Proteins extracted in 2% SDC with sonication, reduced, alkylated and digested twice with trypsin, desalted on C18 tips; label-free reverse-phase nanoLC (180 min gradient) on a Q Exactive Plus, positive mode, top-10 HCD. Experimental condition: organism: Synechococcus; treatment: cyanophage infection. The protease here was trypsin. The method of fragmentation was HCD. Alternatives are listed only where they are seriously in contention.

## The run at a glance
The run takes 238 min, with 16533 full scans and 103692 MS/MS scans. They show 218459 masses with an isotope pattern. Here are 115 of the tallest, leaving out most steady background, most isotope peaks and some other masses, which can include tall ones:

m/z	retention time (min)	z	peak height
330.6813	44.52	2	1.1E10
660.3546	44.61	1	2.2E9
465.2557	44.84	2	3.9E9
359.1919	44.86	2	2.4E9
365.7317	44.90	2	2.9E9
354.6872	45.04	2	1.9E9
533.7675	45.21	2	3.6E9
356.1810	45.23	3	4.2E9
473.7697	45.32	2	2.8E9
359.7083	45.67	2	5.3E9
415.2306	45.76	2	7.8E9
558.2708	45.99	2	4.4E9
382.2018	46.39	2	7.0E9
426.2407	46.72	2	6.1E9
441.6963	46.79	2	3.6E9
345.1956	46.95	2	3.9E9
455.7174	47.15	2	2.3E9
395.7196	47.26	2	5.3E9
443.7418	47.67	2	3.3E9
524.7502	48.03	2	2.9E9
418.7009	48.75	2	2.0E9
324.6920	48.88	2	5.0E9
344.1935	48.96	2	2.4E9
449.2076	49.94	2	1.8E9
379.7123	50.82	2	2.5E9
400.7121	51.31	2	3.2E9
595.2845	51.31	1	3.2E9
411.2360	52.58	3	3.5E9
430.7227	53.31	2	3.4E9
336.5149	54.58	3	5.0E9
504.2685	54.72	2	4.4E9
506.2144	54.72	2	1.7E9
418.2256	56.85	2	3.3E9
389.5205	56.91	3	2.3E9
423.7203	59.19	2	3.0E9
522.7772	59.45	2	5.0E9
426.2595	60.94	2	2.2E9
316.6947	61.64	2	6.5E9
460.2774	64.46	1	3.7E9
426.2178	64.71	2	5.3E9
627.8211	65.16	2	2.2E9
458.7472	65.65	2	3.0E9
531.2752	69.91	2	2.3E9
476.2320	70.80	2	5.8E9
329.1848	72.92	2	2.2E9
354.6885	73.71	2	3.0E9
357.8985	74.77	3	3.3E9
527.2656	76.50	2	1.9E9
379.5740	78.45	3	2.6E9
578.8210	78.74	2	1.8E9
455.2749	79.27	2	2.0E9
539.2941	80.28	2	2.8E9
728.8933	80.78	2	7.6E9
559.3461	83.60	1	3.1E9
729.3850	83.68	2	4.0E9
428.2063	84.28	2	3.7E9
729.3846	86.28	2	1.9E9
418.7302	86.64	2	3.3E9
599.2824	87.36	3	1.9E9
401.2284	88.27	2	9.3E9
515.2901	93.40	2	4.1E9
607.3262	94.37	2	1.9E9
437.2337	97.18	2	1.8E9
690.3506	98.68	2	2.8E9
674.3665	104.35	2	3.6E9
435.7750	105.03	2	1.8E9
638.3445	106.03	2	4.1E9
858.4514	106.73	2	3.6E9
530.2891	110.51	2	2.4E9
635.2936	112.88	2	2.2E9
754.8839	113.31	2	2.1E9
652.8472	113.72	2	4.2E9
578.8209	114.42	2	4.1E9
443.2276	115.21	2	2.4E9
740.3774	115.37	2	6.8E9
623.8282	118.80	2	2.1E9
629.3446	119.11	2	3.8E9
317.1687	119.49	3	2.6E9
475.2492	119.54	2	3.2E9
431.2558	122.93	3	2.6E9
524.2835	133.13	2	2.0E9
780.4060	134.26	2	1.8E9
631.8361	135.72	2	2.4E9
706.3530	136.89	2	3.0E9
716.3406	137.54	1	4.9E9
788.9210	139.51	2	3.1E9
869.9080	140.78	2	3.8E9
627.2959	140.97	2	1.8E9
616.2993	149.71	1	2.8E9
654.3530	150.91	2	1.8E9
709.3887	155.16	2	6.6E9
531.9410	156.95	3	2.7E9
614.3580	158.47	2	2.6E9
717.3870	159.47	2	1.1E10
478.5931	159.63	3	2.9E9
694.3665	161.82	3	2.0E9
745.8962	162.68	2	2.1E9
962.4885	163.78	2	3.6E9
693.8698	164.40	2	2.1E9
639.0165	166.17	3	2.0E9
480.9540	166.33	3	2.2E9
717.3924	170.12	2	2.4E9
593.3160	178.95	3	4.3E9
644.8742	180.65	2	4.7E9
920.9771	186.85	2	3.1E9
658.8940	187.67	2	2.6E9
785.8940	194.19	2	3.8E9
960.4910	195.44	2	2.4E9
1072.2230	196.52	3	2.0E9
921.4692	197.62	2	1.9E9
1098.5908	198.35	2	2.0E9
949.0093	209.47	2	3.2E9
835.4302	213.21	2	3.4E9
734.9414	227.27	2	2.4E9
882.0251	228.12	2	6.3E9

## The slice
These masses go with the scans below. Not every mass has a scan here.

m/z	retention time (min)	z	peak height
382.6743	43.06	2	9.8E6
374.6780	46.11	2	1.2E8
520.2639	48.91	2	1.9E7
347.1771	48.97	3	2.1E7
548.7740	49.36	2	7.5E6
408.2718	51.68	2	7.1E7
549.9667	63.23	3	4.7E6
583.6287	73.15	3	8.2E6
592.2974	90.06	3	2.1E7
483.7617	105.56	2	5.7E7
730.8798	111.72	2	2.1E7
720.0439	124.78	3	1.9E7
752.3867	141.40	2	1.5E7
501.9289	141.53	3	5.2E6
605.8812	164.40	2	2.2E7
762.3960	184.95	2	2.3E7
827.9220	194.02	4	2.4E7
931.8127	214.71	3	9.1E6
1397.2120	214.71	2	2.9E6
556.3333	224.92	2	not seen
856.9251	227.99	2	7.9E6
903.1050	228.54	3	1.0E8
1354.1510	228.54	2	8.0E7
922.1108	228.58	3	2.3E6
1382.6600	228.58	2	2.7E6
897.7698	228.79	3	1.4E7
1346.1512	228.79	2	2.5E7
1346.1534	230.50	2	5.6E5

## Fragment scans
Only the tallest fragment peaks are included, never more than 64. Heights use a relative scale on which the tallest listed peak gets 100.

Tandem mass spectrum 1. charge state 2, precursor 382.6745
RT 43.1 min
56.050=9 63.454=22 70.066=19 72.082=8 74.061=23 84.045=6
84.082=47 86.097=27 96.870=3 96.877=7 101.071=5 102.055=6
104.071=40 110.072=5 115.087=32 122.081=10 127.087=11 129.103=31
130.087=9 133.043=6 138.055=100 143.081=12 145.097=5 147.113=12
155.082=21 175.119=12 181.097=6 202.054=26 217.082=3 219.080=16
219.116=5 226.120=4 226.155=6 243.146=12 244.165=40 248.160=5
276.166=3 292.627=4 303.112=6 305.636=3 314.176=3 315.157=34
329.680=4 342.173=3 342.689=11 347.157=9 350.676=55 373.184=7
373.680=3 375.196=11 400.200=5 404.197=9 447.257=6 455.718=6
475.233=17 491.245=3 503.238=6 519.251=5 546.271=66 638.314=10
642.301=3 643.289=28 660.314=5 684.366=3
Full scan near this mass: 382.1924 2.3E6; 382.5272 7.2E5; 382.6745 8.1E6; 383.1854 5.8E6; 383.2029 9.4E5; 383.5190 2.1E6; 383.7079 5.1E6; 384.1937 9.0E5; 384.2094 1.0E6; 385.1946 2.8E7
Fragment matches: 147.11 [y1] | 244.17 [y2] | 404.20 [y3] | 475.23 [y4] | 546.27 [y5] | 347.16 [y6++] | 219.08 [b2] | 129.10 [y1-H2O] | 130.09 [y1-NH3] | 226.16 [y2-H2O] | 315.16 [y6-CH4SO++] | 155.08 [b2-CH4SO] | 226.12 [b3-CH4SO] | 350.68 [precursor-CH4SO++] | 303.11 [internal-AAC(cam)] | 70.07 [imm P] | 84.08 [imm K-NH3] | 133.04 [imm C(cam)]
Best hit: AM(ox)AAC(cam)PK
ID confidence: 99%

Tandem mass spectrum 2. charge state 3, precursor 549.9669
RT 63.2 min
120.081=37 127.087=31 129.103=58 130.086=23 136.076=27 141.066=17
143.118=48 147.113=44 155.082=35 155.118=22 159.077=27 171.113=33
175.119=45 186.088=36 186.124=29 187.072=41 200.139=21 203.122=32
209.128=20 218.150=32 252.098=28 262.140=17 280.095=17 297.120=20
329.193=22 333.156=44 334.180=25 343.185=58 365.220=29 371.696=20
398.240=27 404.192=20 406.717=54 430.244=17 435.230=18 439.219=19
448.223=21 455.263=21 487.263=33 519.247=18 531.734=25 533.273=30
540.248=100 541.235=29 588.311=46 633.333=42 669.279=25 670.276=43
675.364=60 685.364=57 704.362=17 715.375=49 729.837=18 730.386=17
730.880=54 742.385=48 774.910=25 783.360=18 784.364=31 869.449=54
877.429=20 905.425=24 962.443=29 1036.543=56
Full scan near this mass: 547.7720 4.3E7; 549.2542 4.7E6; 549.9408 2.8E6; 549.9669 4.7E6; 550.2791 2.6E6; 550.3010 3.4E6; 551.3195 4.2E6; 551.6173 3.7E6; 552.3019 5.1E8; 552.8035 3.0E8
Fragment matches: 147.11 [y1] | 398.24 [y4] | 1036.54 [y11] | 675.36 [y14++] | 774.91 [y16++] | 171.11 [b2] | 129.10 [y1-H2O] | 130.09 [y1-NH3] | 730.39 [y15-H2O++] | 730.88 [y15-NH3++] | 742.39 [b16-H2O++] | 143.12 [a2] | 365.22 [internal-LPGP]
Best hit: VAQGAK(cam)PGEGGQLPGPK
ID confidence: 35%

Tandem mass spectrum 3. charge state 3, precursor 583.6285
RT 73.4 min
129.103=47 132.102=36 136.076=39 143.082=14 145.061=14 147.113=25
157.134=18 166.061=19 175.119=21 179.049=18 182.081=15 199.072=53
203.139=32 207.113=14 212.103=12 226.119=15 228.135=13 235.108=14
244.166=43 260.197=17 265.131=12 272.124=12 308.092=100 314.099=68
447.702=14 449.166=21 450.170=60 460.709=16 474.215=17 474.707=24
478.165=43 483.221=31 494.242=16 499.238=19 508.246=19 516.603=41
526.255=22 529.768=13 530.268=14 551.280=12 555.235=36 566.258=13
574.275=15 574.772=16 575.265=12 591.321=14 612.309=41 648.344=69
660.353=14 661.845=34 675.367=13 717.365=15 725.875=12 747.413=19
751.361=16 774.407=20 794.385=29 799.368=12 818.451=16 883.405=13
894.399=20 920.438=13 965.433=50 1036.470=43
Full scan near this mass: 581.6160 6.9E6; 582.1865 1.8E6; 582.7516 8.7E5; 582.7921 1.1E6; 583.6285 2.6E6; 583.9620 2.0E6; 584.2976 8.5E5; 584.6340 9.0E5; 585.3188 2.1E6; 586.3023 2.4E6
Fragment matches: 147.11 [y1] | 591.32 [y6] | 648.34 [y7] | 747.41 [y8] | 818.45 [y9] | 612.31 [y12++] | 661.85 [y13++] | 725.88 [y14++] | 774.41 [y15++] | 516.60 [y15+++] | 145.06 [b2] | 129.10 [y1-H2O] | 717.37 [y14-NH3++] | 212.10 [internal-GGP] | 228.14 [internal-AVG] | 136.08 [imm Y]
Best hit: SGGPQVNYQAVGSGSGRK
ID confidence: 99%

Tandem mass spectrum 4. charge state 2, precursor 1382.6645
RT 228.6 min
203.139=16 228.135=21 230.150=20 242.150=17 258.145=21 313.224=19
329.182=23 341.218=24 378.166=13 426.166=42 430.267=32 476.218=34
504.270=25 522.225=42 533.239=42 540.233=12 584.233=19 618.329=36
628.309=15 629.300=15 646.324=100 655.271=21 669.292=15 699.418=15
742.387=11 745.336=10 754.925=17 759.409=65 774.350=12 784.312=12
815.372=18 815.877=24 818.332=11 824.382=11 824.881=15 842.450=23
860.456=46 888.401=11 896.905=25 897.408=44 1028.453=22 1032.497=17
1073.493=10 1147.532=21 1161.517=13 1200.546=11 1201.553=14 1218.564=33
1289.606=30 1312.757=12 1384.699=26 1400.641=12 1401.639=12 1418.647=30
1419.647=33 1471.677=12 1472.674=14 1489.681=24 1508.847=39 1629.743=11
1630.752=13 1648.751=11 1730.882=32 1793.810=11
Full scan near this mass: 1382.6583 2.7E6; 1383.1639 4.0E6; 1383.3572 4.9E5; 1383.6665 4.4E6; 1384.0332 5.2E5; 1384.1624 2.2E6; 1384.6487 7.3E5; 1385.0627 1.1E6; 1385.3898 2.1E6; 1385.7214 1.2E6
Fragment matches: 203.14 [y2] | 430.27 [y5] | 258.15 [b2] | 329.18 [b3] | 476.22 [b4] | 533.24 [b5] | 646.32 [b6] | 759.41 [b7] | 860.46 [b8] | 1032.50 [b10] | 1147.53 [b11] | 1218.56 [b12] | 1289.61 [b13] | 1418.65 [b14] | 1489.68 [b15] | 628.31 [b6-H2O] | 842.45 [b8-H2O] | 1400.64 [b14-H2O] | 1471.68 [b15-H2O] | 1629.74 [b17-H2O] | 230.15 [a2] | 618.33 [a6] | 228.14 [internal-VGA] | 242.15 [internal-GAL] | 341.22 [internal-VGAL] | 378.17 [internal-DYV] | 426.17 [internal-YFD] | 1401.64 [b14-H2O M+1] | 1419.65 [b14 M+1] | 1472.67 [b15-H2O M+1] | 1630.75 [b17-H2O M+1]
Best hit: (cam)-TVAM(ox)GLLTGDDAAEAGTYFDYVVGALA
ID confidence: 75%

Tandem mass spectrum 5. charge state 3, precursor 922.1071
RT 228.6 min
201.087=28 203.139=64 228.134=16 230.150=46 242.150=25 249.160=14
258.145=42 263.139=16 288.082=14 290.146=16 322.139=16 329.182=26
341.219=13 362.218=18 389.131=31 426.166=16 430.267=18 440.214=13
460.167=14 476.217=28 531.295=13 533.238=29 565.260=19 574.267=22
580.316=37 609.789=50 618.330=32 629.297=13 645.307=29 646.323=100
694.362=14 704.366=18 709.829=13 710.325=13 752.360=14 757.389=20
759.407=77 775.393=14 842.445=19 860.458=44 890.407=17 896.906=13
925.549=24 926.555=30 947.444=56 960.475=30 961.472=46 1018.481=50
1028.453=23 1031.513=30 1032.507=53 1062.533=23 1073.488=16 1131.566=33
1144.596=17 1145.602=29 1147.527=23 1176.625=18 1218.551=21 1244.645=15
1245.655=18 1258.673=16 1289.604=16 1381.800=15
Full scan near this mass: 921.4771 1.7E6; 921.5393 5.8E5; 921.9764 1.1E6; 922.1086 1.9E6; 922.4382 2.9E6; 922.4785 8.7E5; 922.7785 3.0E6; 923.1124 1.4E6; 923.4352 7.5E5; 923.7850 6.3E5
Fragment matches: 203.14 [y2] | 430.27 [y5] | 258.15 [b2] | 329.18 [b3] | 476.22 [b4] | 533.24 [b5] | 646.32 [b6] | 759.41 [b7] | 860.46 [b8] | 1032.51 [b10] | 1147.53 [b11] | 1289.60 [b13] | 842.45 [b8-H2O] | 230.15 [a2] | 618.33 [a6] | 228.13 [internal-VGA] | 242.15 [internal-GAL] | 288.08 [internal-GDD] | 322.14 [internal-GTY] | 341.22 [internal-VGAL] | 389.13 [internal-TGDD] | 426.17 [internal-YFD]
Best hit: (cam)-TVAM(ox)GLLTGDDAAEAGTYFDYVVGALA
ID confidence: 75%

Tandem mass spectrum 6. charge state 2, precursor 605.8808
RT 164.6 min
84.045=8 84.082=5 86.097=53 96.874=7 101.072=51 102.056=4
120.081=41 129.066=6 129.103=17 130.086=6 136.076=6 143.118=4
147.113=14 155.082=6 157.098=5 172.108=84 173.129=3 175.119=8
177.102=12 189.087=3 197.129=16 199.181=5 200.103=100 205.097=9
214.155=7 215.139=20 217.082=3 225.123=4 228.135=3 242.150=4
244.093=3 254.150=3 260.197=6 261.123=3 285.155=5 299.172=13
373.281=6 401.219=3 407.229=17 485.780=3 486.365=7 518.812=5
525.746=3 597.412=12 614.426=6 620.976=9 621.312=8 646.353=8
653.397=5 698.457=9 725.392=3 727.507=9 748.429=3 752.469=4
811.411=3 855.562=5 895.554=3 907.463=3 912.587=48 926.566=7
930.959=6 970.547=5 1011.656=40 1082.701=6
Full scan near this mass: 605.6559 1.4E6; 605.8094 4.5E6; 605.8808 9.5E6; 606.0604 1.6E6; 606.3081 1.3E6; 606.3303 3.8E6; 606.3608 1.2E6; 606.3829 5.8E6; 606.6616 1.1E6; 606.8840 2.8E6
Fragment matches: 147.11 [y1] | 260.20 [y2] | 373.28 [y3] | 486.37 [y4] | 614.43 [y5] | 727.51 [y6] | 855.56 [y7] | 912.59 [y8] | 1011.66 [y9] | 1082.70 [y10] | 129.07 [b1] | 200.10 [b2] | 299.17 [b3] | 725.39 [b7] | 129.10 [y1-H2O] | 130.09 [y1-NH3] | 895.55 [y8-NH3] | 101.07 [a1] | 172.11 [a2] | 157.10 [internal-VG] | 214.16 [internal-QL-CO] | 228.14 [internal-AVG] | 242.15 [internal-QL] | 285.16 [internal-VGQ] | 84.05 [imm Q-NH3] | 84.08 [imm K-NH3] | 86.10 [imm L/I]
Best hit: (cam)-AAVGQLQLLIK
ID confidence: 80%

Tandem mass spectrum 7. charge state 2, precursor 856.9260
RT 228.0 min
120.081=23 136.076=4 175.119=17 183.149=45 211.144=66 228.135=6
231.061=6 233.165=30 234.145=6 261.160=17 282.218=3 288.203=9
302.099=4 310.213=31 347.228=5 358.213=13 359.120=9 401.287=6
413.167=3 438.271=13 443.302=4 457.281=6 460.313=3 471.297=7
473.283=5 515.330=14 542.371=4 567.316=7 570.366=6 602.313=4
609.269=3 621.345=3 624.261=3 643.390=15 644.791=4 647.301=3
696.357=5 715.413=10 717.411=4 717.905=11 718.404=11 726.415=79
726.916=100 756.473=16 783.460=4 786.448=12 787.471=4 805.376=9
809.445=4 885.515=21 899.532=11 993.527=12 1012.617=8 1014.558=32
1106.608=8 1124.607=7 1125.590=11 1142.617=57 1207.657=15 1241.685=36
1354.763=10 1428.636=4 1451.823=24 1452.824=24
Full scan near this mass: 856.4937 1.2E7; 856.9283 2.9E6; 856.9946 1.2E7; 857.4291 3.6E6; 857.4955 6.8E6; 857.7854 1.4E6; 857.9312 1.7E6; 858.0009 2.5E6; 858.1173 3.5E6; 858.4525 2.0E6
Fragment matches: 234.15 [y2] | 347.23 [y3] | 460.31 [y4] | 993.53 [y9] | 1106.61 [y10] | 1207.66 [y11] | 231.06 [b2] | 302.10 [b3] | 359.12 [b4] | 120.08 [imm F]
Best hit: DDAGFTIDEFAALLSK
ID confidence: 90%

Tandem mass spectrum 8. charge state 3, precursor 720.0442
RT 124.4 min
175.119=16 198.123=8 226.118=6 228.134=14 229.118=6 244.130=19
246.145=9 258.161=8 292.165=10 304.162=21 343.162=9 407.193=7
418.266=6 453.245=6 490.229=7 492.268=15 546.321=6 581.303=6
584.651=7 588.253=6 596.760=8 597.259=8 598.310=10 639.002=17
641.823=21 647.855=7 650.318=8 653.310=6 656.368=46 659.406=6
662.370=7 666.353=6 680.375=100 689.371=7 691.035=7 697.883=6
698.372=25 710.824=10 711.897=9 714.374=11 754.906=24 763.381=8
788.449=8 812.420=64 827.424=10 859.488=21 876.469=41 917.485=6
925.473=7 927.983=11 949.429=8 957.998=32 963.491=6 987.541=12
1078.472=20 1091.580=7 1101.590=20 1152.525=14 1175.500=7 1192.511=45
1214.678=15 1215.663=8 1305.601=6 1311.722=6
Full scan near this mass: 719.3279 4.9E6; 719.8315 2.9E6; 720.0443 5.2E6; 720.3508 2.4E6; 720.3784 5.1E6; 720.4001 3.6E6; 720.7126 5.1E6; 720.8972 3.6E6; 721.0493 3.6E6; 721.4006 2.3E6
Fragment matches: 175.12 [y1] | 304.16 [y2] | 827.42 [y7] | 492.27 [y8++] | 598.31 [y10++] | 641.82 [y11++] | 698.37 [y12++] | 754.91 [y13++] | 812.42 [y14++] | 958.00 [y16++] | 639.00 [y16+++] | 691.04 [y18+++] | 244.13 [b3] | 407.19 [b4] | 650.32 [b6] | 666.35 [b12++] | 927.98 [b17++] | 226.12 [b3-H2O] | 714.37 [precursor-NH3+++] | 653.31 [internal-PLSPEE]
Best hit: SGVYKDILSPDRPLSPEER
ID confidence: 99%

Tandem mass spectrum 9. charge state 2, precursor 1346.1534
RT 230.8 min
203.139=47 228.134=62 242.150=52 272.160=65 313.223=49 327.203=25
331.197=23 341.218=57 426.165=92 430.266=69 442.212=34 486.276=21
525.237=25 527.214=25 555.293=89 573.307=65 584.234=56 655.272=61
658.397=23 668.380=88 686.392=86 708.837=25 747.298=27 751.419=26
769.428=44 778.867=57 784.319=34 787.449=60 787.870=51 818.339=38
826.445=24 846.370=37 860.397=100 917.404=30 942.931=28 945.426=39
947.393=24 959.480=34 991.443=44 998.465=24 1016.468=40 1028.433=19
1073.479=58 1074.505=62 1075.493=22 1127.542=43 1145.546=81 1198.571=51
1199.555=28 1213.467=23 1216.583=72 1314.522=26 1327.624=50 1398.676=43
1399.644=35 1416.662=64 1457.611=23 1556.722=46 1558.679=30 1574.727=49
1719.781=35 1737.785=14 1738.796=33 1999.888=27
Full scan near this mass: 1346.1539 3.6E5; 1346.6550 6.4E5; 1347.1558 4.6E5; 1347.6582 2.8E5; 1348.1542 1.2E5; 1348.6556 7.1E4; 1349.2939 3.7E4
Fragment matches: 203.14 [y2] | 331.20 [y4] | 430.27 [y5] | 272.16 [b3] | 573.31 [b6] | 686.39 [b7] | 787.45 [b8] | 959.48 [b10] | 1074.51 [b11] | 1145.55 [b12] | 1216.58 [b13] | 1416.66 [b15] | 1574.73 [b17] | 1737.79 [b18] | 1999.89 [b20] | 442.21 [b5-H2O] | 555.29 [b6-H2O] | 668.38 [b7-H2O] | 769.43 [b8-H2O] | 826.45 [b9-H2O] | 1127.54 [b12-H2O] | 1198.57 [b13-H2O] | 1327.62 [b14-H2O] | 1398.68 [b15-H2O] | 1556.72 [b17-H2O] | 1719.78 [b18-H2O] | 658.40 [a7] | 228.13 [internal-VGA] | 242.15 [internal-GAL] | 327.20 [internal-VVGA] | 341.22 [internal-VGAL] | 426.17 [internal-YFD] | 527.21 [internal-TYFD]
Best hit: TVAMGLLTGDDAAEAGTYFDYVVGALA
ID confidence: 99%

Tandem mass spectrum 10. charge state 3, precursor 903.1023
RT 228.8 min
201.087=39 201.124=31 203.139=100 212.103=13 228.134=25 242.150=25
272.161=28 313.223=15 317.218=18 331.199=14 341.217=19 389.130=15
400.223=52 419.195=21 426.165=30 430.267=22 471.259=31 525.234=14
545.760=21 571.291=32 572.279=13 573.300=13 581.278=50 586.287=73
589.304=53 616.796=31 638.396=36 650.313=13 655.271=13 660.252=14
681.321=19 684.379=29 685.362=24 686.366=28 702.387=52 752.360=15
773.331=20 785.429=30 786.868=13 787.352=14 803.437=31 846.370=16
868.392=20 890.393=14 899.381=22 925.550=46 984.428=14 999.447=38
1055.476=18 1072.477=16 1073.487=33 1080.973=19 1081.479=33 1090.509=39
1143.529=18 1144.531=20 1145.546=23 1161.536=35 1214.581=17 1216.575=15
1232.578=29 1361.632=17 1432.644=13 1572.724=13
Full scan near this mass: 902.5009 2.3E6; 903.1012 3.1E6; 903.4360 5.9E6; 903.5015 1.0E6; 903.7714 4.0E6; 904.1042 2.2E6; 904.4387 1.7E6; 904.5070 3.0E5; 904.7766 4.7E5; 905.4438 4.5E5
Relative to scan 9, this peptide measures about 15.99 Da heavier. The peaks in common include scan 9's b3, y2, y4 and y5. Moved by the same mass: that scan's b6 to 589.30, b7 to 702.39, b8 to 803.44, b11 to 1090.51, b12 to 1161.54.
Fragment matches: 203.14 [y2] | 331.20 [y4] | 430.27 [y5] | 201.12 [b2] | 272.16 [b3] | 419.20 [b4] | 589.30 [b6] | 702.39 [b7] | 803.44 [b8] | 1090.51 [b11] | 1161.54 [b12] | 1232.58 [b13] | 1361.63 [b14] | 1432.64 [b15] | 571.29 [b6-H2O] | 684.38 [b7-H2O] | 785.43 [b8-H2O] | 1143.53 [b12-H2O] | 1214.58 [b13-H2O] | 1572.72 [b17-H2O] | 228.13 [internal-VGA] | 242.15 [internal-GAL] | 341.22 [internal-VGAL] | 389.13 [internal-TGDD] | 426.17 [internal-YFD] | 525.23 [internal-FDYV] | 1144.53 [b12-H2O M+1]
Best hit: TVAM(ox)GLLTGDDAAEAGTYFDYVVGALA
ID confidence: 99%

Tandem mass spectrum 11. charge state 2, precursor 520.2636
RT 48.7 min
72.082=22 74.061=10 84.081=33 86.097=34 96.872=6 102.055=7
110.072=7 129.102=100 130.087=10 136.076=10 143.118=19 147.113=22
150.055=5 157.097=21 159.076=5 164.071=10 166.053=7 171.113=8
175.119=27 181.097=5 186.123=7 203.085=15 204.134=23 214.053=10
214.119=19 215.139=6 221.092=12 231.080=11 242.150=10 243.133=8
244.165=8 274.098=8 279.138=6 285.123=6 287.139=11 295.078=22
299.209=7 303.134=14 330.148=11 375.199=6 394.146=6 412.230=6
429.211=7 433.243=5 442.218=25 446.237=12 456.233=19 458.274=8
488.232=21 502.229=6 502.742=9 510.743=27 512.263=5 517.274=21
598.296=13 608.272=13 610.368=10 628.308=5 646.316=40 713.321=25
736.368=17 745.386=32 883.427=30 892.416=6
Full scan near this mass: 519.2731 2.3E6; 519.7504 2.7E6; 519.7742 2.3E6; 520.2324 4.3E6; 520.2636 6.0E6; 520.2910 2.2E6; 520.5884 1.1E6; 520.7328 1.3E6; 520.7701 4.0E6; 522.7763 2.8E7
Fragment matches: 147.11 [y1] | 412.23 [y3] | 598.30 [y5] | 713.32 [y6] | 883.43 [y8] | 442.22 [y8++] | 157.10 [b2] | 214.12 [b3] | 130.09 [y1-NH3] | 129.10 [a2] | 186.12 [a3] | 72.08 [imm V] | 84.08 [imm K-NH3] | 86.10 [imm L/I] | 102.06 [imm E] | 110.07 [imm H]
Best hit: GVGLDGEHQK
ID confidence: 99%
Likely also present: M(ox)M(ox)VEAAAER, 2+, precursor 520.23. Ions: 175.12 [y1] | 295.08 [b2] | 375.20 [y3] | 394.15 [b3] | 446.24 [y4] | 517.27 [y5] | 646.32 [y6] | 745.39 [y7] | 892.42 [y8]

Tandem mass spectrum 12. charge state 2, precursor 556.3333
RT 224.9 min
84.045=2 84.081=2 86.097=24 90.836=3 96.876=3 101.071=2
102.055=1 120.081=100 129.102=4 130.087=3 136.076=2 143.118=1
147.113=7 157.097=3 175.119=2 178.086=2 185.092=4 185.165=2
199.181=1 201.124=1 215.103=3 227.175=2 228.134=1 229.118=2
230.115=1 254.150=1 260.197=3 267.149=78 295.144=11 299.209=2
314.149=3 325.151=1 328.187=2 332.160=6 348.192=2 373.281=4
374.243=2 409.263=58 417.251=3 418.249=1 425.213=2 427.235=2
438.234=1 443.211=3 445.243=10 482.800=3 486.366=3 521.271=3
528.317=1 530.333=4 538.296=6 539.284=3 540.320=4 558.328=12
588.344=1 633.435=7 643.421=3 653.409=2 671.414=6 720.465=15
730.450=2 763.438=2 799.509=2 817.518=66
Fragment matches: 147.11 [y1] | 260.20 [y2] | 373.28 [y3] | 486.37 [y4] | 633.44 [y5] | 720.47 [y6] | 817.52 [y7] | 409.26 [y7++] | 482.80 [y8++] | 295.14 [b2] | 129.10 [y1-H2O] | 130.09 [y1-NH3] | 799.51 [y7-H2O] | 267.15 [a2] | 157.10 [internal-PS-CO] | 185.09 [internal-PS] | 199.18 [internal-LL-CO] | 227.18 [internal-LL] | 314.15 [internal-FPS-H2O] | 332.16 [internal-FPS] | 348.19 [internal-SFL] | 374.24 [internal-FLL] | 445.24 [internal-PSFL] | 558.33 [internal-PSFLL] | 671.41 [internal-PSFLLL] | 84.08 [imm K-NH3] | 86.10 [imm L/I] | 120.08 [imm F]
Best hit: FFPSFLLLK
ID confidence: 99%

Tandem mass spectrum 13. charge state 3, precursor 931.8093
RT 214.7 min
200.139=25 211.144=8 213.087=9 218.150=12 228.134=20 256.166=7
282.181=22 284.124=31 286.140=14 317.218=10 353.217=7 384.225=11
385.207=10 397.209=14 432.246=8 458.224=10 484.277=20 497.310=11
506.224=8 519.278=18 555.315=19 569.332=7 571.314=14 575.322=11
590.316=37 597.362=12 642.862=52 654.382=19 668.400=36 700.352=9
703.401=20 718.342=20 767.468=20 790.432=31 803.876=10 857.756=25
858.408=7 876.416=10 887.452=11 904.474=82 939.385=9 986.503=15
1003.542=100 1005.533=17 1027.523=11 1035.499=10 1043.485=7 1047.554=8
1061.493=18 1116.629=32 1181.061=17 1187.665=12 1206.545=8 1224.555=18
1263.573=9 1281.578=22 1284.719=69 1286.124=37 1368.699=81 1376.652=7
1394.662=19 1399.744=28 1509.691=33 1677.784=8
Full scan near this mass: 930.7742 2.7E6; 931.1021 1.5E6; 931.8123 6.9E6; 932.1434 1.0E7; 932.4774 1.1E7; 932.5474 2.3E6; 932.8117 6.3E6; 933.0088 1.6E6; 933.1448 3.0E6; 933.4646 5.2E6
Fragment matches: 218.15 [y2] | 317.22 [y3] | 432.25 [y4] | 519.28 [y5] | 590.32 [y6] | 703.40 [y7] | 790.43 [y8] | 904.47 [y9] | 1003.54 [y10] | 1116.63 [y11] | 1187.67 [y12] | 1284.72 [y13] | 642.86 [y13++] | 1399.74 [y14] | 458.22 [b5] | 571.31 [b6] | 718.34 [b7] | 876.42 [b9] | 1061.49 [b11] | 1224.56 [b12] | 1281.58 [b13] | 1394.66 [b14] | 1509.69 [b15] | 1677.78 [b17] | 200.14 [y2-H2O] | 887.45 [y9-NH3] | 858.41 [b9-H2O] | 1043.49 [b11-H2O] | 1206.55 [b12-H2O] | 1263.57 [b13-H2O] | 1376.65 [b14-H2O] | 213.09 [internal-DP] | 282.18 [internal-PAI] | 284.12 [internal-DPA] | 286.14 [internal-GID] | 397.21 [internal-IDPA]
Best hit: LSGEALM(ox)GTQGYGIDPAIVNSIASDVAK
ID confidence: 99%

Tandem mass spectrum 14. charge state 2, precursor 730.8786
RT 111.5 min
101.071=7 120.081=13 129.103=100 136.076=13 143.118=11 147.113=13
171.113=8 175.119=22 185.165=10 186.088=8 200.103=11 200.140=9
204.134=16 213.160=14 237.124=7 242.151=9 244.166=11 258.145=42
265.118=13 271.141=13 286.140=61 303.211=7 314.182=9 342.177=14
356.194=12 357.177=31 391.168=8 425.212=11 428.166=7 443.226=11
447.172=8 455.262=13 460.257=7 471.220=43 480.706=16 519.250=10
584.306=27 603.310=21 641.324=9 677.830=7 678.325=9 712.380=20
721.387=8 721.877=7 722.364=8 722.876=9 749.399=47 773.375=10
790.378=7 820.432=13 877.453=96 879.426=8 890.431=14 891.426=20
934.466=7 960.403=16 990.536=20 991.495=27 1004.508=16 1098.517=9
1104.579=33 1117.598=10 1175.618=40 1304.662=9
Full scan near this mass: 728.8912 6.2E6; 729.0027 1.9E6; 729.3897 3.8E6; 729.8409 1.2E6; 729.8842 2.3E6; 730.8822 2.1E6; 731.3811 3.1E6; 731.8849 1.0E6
Fragment matches: none made
Best hit: none found

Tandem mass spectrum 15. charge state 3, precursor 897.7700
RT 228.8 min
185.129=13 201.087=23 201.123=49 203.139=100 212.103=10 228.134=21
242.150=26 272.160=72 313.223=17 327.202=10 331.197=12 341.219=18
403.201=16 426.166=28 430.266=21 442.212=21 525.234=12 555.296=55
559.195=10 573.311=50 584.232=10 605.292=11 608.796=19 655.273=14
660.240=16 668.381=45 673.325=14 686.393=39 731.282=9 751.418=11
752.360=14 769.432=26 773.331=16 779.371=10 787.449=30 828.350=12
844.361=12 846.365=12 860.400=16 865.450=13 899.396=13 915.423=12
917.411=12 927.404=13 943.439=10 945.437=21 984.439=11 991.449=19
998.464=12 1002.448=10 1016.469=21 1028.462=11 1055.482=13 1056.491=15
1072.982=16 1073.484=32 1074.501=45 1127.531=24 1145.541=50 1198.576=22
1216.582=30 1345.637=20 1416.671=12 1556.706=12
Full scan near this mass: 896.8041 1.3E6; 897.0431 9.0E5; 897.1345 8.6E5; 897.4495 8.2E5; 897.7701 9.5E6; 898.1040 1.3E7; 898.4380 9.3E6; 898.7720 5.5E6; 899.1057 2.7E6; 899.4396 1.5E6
The same neutral mass as scan 9, at another charge, but 2 min earlier. Shared peaks include scan 9's b8, b11, b12, b13, b15, y2, y4 and y5.
Fragment matches: 203.14 [y2] | 331.20 [y4] | 430.27 [y5] | 201.12 [b2] | 272.16 [b3] | 403.20 [b4] | 573.31 [b6] | 686.39 [b7] | 787.45 [b8] | 1074.50 [b11] | 1145.54 [b12] | 1216.58 [b13] | 1345.64 [b14] | 1416.67 [b15] | 185.13 [y2-H2O] | 442.21 [b5-H2O] | 555.30 [b6-H2O] | 668.38 [b7-H2O] | 769.43 [b8-H2O] | 1056.49 [b11-H2O] | 1127.53 [b12-H2O] | 1198.58 [b13-H2O] | 1556.71 [b17-H2O] | 201.09 [internal-AE] | 228.13 [internal-VGA] | 242.15 [internal-GAL] | 327.20 [internal-VVGA] | 341.22 [internal-VGAL] | 426.17 [internal-YFD] | 525.23 [internal-FDYV]
Best hit: TVAMGLLTGDDAAEAGTYFDYVVGALA
ID confidence: 99%

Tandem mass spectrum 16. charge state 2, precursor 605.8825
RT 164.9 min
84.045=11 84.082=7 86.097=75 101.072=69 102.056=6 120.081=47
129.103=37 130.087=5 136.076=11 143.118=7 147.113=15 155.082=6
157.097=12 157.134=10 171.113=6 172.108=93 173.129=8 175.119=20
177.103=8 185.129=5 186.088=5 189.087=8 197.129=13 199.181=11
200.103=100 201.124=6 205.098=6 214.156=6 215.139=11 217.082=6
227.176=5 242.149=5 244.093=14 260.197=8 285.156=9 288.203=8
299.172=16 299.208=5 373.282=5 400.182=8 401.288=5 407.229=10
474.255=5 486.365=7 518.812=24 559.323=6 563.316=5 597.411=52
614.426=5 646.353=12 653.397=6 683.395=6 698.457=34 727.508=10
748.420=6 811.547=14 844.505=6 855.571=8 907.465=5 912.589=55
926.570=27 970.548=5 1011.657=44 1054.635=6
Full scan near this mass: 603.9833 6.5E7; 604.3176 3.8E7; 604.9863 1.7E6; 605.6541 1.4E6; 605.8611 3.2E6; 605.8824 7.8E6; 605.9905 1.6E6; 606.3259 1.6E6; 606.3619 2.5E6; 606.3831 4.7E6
Fragment matches: 147.11 [y1] | 260.20 [y2] | 373.28 [y3] | 486.37 [y4] | 614.43 [y5] | 727.51 [y6] | 855.57 [y7] | 912.59 [y8] | 1011.66 [y9] | 200.10 [b2] | 299.17 [b3] | 129.10 [y1-H2O] | 130.09 [y1-NH3] | 101.07 [a1] | 172.11 [a2] | 143.12 [internal-AV-CO] | 157.10 [internal-VG] | 171.11 [internal-AV] | 186.09 [internal-GQ] | 199.18 [internal-LL-CO] | 214.16 [internal-QL-CO] | 227.18 [internal-LL] | 242.15 [internal-QL] | 285.16 [internal-VGQ] | 84.05 [imm Q-NH3] | 84.08 [imm K-NH3] | 86.10 [imm L/I]
Best hit: (cam)-AAVGQLQLLIK
ID confidence: 65%

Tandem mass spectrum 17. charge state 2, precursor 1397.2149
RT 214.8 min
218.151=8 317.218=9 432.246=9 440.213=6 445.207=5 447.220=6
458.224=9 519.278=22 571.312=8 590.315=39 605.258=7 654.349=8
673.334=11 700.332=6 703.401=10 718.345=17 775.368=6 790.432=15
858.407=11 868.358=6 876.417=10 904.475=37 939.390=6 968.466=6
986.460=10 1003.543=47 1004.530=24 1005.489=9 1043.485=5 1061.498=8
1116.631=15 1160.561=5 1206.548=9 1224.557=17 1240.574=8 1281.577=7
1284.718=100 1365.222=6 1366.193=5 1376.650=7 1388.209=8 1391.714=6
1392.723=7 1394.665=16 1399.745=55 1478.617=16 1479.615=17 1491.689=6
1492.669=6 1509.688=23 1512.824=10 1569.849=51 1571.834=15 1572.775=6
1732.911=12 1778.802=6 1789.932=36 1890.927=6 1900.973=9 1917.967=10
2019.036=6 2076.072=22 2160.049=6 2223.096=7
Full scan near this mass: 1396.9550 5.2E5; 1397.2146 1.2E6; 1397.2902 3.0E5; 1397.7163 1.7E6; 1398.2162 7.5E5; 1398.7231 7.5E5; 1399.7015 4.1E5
The same neutral mass as scan 13, at another charge and at about the same time. Shared peaks include that scan's y6, y7, y8, y9, y10, y11, y13 and y14.
Fragment matches: 218.15 [y2] | 317.22 [y3] | 432.25 [y4] | 519.28 [y5] | 590.32 [y6] | 703.40 [y7] | 790.43 [y8] | 904.48 [y9] | 1003.54 [y10] | 1116.63 [y11] | 1284.72 [y13] | 1399.75 [y14] | 1512.82 [y15] | 1569.85 [y16] | 1732.91 [y17] | 1789.93 [y18] | 2019.04 [y20] | 2076.07 [y21] | 2223.10 [y22] | 458.22 [b5] | 571.31 [b6] | 718.35 [b7] | 775.37 [b8] | 876.42 [b9] | 1061.50 [b11] | 1224.56 [b12] | 1281.58 [b13] | 1394.67 [b14] | 1509.69 [b15] | 1900.97 [y19-NH3] | 440.21 [b5-H2O] | 654.35 [b7-CH4SO] | 700.33 [b7-H2O] | 858.41 [b9-H2O] | 986.46 [b10-H2O] | 1043.49 [b11-H2O] | 1160.56 [b12-CH4SO] | 1206.55 [b12-H2O] | 1376.65 [b14-H2O] | 1491.69 [b15-H2O] | 1492.67 [b15-NH3] | 1388.21 [precursor-H2O++]
Best hit: LSGEALM(ox)GTQGYGIDPAIVNSIASDVAK
ID confidence: 90%

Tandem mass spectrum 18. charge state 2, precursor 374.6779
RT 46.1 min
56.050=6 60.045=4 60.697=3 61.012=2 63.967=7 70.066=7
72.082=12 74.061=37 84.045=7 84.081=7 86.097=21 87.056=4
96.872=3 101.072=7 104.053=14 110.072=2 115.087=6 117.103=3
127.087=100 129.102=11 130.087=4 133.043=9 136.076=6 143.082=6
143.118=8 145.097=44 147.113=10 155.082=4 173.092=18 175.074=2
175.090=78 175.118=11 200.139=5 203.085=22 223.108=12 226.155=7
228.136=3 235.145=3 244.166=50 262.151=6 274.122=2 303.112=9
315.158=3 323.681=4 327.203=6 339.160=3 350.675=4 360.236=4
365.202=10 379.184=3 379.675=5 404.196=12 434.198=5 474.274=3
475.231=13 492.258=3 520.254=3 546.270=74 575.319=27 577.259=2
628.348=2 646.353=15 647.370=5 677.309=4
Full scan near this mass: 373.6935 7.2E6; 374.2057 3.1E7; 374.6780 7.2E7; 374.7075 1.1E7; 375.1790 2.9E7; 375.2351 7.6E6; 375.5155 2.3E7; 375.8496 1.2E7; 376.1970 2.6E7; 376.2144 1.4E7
Relative to scan 1, the neutral mass is about 15.99 Da lighter. Shared peaks include that scan's y1, y2, y3, y4 and y5. Moved by the same mass, divided by the ion's charge: that scan's b2 to 203.09, y6++ to 339.16.
Fragment matches: 147.11 [y1] | 244.17 [y2] | 404.20 [y3] | 475.23 [y4] | 546.27 [y5] | 677.31 [y6] | 339.16 [y6++] | 203.09 [b2] | 274.12 [b3] | 129.10 [y1-H2O] | 130.09 [y1-NH3] | 226.16 [y2-H2O] | 175.09 [a2] | 303.11 [internal-AAC(cam)] | 70.07 [imm P] | 84.08 [imm K-NH3] | 104.05 [imm M] | 133.04 [imm C(cam)]
Best hit: AMAAC(cam)PK
ID confidence: 99%

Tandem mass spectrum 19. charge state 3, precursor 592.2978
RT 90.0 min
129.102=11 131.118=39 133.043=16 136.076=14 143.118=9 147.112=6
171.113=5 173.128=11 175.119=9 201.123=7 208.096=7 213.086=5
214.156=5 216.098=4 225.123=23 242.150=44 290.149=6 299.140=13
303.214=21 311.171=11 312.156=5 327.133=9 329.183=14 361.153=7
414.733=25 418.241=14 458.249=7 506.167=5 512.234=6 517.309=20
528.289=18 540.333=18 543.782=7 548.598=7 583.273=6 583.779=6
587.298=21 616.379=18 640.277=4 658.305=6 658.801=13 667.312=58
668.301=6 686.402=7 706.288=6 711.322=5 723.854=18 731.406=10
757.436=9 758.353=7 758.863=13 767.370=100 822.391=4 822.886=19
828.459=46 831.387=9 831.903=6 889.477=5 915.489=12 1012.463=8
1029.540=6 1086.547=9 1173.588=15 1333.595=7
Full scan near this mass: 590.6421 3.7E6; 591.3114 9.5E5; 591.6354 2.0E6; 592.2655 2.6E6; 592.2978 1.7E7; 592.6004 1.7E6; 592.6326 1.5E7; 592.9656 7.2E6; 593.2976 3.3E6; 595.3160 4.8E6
Fragment matches: 147.11 [y1] | 303.21 [y2] | 418.24 [y3] | 517.31 [y4] | 616.38 [y5] | 731.41 [y6] | 828.46 [y7] | 414.73 [y7++] | 915.49 [y8] | 458.25 [y8++] | 1029.54 [y9] | 1086.55 [y10] | 543.78 [y10++] | 1173.59 [y11] | 587.30 [y11++] | 667.31 [y12++] | 723.85 [y13++] | 767.37 [y14++] | 242.15 [b2] | 329.18 [b3] | 129.10 [y1-H2O] | 658.31 [y12-H2O++] | 658.80 [y12-NH3++] | 758.86 [y14-NH3++] | 822.39 [y15-H2O++] | 822.89 [y15-NH3++] | 225.12 [b2-NH3] | 311.17 [b3-H2O] | 312.16 [b3-NH3] | 214.16 [a2] | 173.13 [internal-SL-CO] | 201.12 [internal-SL] | 213.09 [internal-PD] | 216.10 [internal-QS] | 361.15 [internal-SLC(cam)] | 133.04 [imm C(cam)]
Best hit: LQSLC(cam)SGNSPDVVDRK
ID confidence: 99%

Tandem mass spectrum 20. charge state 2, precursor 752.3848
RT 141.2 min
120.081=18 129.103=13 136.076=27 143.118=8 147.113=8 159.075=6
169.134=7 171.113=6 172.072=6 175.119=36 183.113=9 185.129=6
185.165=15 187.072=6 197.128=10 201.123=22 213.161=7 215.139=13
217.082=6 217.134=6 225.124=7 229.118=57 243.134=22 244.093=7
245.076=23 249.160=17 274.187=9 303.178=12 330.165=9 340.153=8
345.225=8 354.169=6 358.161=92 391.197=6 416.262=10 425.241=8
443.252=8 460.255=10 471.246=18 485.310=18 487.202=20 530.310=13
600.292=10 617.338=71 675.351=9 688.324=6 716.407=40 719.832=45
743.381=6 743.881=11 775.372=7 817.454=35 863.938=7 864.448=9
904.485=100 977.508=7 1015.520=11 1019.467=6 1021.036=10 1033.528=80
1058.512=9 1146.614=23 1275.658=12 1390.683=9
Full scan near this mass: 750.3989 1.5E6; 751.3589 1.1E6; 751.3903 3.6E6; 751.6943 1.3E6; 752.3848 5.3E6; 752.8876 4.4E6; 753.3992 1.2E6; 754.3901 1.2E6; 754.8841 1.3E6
Fragment matches: 175.12 [y1] | 303.18 [y2] | 416.26 [y3] | 530.31 [y4] | 617.34 [y5] | 716.41 [y6] | 817.45 [y7] | 904.49 [y8] | 1033.53 [y9] | 1146.61 [y10] | 1275.66 [y11] | 1390.68 [y12] | 229.12 [b2] | 358.16 [b3] | 471.25 [b4] | 600.29 [b5] | 1015.52 [y9-H2O] | 340.15 [b3-H2O] | 201.12 [a2] | 330.17 [a3] | 443.25 [a4] | 743.38 [precursor-H2O++] | 743.88 [precursor-NH3++] | 215.14 [internal-EL-CO] | 217.08 [internal-ES] | 225.12 [internal-EL-H2O] | 243.13 [internal-EL] | 245.08 [internal-DE] | 487.20 [internal-DELE]
Best hit: IDELESTVSNLQR
ID confidence: 99%

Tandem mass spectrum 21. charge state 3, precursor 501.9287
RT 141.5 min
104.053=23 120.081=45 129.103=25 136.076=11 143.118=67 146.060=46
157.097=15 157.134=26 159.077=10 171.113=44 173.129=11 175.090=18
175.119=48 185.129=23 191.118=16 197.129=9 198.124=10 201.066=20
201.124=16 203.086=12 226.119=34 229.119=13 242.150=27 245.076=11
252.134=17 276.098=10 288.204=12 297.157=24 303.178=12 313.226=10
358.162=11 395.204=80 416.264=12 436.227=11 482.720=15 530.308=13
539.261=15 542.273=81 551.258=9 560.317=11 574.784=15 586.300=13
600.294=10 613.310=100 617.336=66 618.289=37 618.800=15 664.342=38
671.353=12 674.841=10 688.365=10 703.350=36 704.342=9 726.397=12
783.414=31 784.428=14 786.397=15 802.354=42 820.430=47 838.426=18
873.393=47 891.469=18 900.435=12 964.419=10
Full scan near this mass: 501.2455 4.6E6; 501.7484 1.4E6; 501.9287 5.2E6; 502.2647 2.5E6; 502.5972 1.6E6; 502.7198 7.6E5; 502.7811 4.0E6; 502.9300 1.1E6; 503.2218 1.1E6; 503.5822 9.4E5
The same neutral mass as scan 20, in a different charge state and at about the same time. The peaks in common include scan 20's b2, b3, b5, y1, y2, y3, y4 and y5.
Fragment matches: 175.12 [y1] | 303.18 [y2] | 416.26 [y3] | 530.31 [y4] | 617.34 [y5] | 229.12 [b2] | 358.16 [b3] | 600.29 [b5] | 201.12 [a2]
Best hit: IDELESTVSNLQR
ID confidence: 90%

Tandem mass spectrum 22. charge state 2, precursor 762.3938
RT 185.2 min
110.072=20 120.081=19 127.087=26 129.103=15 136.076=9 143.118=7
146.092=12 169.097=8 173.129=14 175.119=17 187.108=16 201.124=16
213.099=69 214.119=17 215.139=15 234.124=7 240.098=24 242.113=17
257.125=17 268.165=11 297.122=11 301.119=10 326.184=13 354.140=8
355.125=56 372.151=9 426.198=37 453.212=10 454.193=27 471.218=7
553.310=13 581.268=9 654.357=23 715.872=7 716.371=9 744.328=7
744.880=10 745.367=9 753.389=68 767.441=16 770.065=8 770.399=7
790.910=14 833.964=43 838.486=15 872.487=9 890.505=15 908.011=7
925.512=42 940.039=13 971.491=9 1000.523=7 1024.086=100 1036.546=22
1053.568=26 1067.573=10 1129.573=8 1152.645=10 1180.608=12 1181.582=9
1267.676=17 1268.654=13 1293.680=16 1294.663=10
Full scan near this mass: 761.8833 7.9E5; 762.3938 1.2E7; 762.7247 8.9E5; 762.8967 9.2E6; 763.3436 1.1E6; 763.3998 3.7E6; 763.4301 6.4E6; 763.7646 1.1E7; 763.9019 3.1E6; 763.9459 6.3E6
Fragment matches: 213.10 [y2] | 326.18 [y3] | 553.31 [y5] | 654.36 [y6] | 767.44 [y7] | 838.49 [y8] | 925.51 [y9] | 1053.57 [y10] | 1152.65 [y11] | 1267.68 [y12] | 257.13 [b2] | 372.15 [b3] | 471.22 [b4] | 971.49 [b9] | 1036.55 [y10-NH3] | 240.10 [b2-NH3] | 354.14 [b3-H2O] | 355.13 [b3-NH3] | 453.21 [b4-H2O] | 454.19 [b4-NH3] | 581.27 [b5-H2O] | 1180.61 [b11-H2O] | 1181.58 [b11-NH3] | 1293.68 [b12-H2O] | 1294.66 [b12-NH3] | 715.87 [b13-H2O++] | 716.37 [b13-NH3++] | 753.39 [precursor-H2O++] | 215.14 [internal-LT] | 110.07 [imm H]
Best hit: QQDVQSALTNLIHG
ID confidence: 99%

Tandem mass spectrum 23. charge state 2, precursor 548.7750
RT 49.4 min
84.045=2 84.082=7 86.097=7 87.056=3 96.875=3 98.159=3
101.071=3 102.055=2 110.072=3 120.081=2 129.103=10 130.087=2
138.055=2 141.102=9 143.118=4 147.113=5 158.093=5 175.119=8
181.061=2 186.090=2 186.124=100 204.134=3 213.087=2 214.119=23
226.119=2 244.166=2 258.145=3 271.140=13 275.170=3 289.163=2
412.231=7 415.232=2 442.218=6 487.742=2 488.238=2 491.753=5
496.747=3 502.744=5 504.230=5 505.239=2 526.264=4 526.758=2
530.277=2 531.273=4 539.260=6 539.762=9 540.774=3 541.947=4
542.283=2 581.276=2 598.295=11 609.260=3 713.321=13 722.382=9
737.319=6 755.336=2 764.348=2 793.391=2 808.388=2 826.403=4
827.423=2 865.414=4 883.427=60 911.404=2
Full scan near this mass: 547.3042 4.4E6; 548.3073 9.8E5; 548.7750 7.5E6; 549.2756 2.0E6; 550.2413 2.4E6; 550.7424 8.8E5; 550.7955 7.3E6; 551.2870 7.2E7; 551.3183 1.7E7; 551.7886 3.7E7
Against scan 11, this peptide measures about 57.02 Da heavier. The peaks in common include scan 11's y1, y3, y5, y6, y8 and y8++. Moved by the same mass: scan 11's b2 to 214.12, b3 to 271.14.
Fragment matches: 147.11 [y1] | 275.17 [y2] | 412.23 [y3] | 598.30 [y5] | 713.32 [y6] | 826.40 [y7] | 883.43 [y8] | 442.22 [y8++] | 491.75 [y9++] | 214.12 [b2] | 271.14 [b3] | 129.10 [y1-H2O] | 130.09 [y1-NH3] | 258.15 [y2-NH3] | 865.41 [y8-H2O] | 87.06 [a1] | 186.12 [a2] | 84.05 [imm E-H2O] | 84.08 [imm K-NH3] | 86.10 [imm L/I] | 101.07 [imm Q] | 102.06 [imm E] | 110.07 [imm H]
Best hit: (cam)-GVGLDGEHQK
ID confidence: 80%

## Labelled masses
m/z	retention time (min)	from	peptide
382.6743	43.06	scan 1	AM(ox)AAC(cam)PK
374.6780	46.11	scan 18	AMAAC(cam)PK
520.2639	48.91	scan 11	GVGLDGEHQK
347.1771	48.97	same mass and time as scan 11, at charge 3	GVGLDGEHQK
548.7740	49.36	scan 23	(cam)-GVGLDGEHQK (uncertain)
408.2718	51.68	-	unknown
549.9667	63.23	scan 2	VAQGAK(cam)PGEGGQLPGPK (only a guess)
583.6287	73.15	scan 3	SGGPQVNYQAVGSGSGRK
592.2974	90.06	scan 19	LQSLC(cam)SGNSPDVVDRK
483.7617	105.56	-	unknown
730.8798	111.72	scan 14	unknown
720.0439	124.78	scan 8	SGVYKDILSPDRPLSPEER
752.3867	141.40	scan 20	IDELESTVSNLQR
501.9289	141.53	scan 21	IDELESTVSNLQR
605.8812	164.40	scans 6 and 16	(cam)-AAVGQLQLLIK (uncertain)
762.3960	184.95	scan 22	QQDVQSALTNLIHG
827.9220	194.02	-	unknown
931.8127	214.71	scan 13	LSGEALM(ox)GTQGYGIDPAIVNSIASDVAK
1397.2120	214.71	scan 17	LSGEALM(ox)GTQGYGIDPAIVNSIASDVAK
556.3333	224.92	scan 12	FFPSFLLLK
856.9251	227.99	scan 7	DDAGFTIDEFAALLSK
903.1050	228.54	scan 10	TVAM(ox)GLLTGDDAAEAGTYFDYVVGALA
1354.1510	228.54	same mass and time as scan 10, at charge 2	TVAM(ox)GLLTGDDAAEAGTYFDYVVGALA
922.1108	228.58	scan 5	(cam)-TVAM(ox)GLLTGDDAAEAGTYFDYVVGALA (uncertain)
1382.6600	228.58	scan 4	(cam)-TVAM(ox)GLLTGDDAAEAGTYFDYVVGALA (uncertain)
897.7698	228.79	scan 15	TVAMGLLTGDDAAEAGTYFDYVVGALA
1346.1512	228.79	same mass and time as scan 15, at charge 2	TVAMGLLTGDDAAEAGTYFDYVVGALA
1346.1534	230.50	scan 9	TVAMGLLTGDDAAEAGTYFDYVVGALA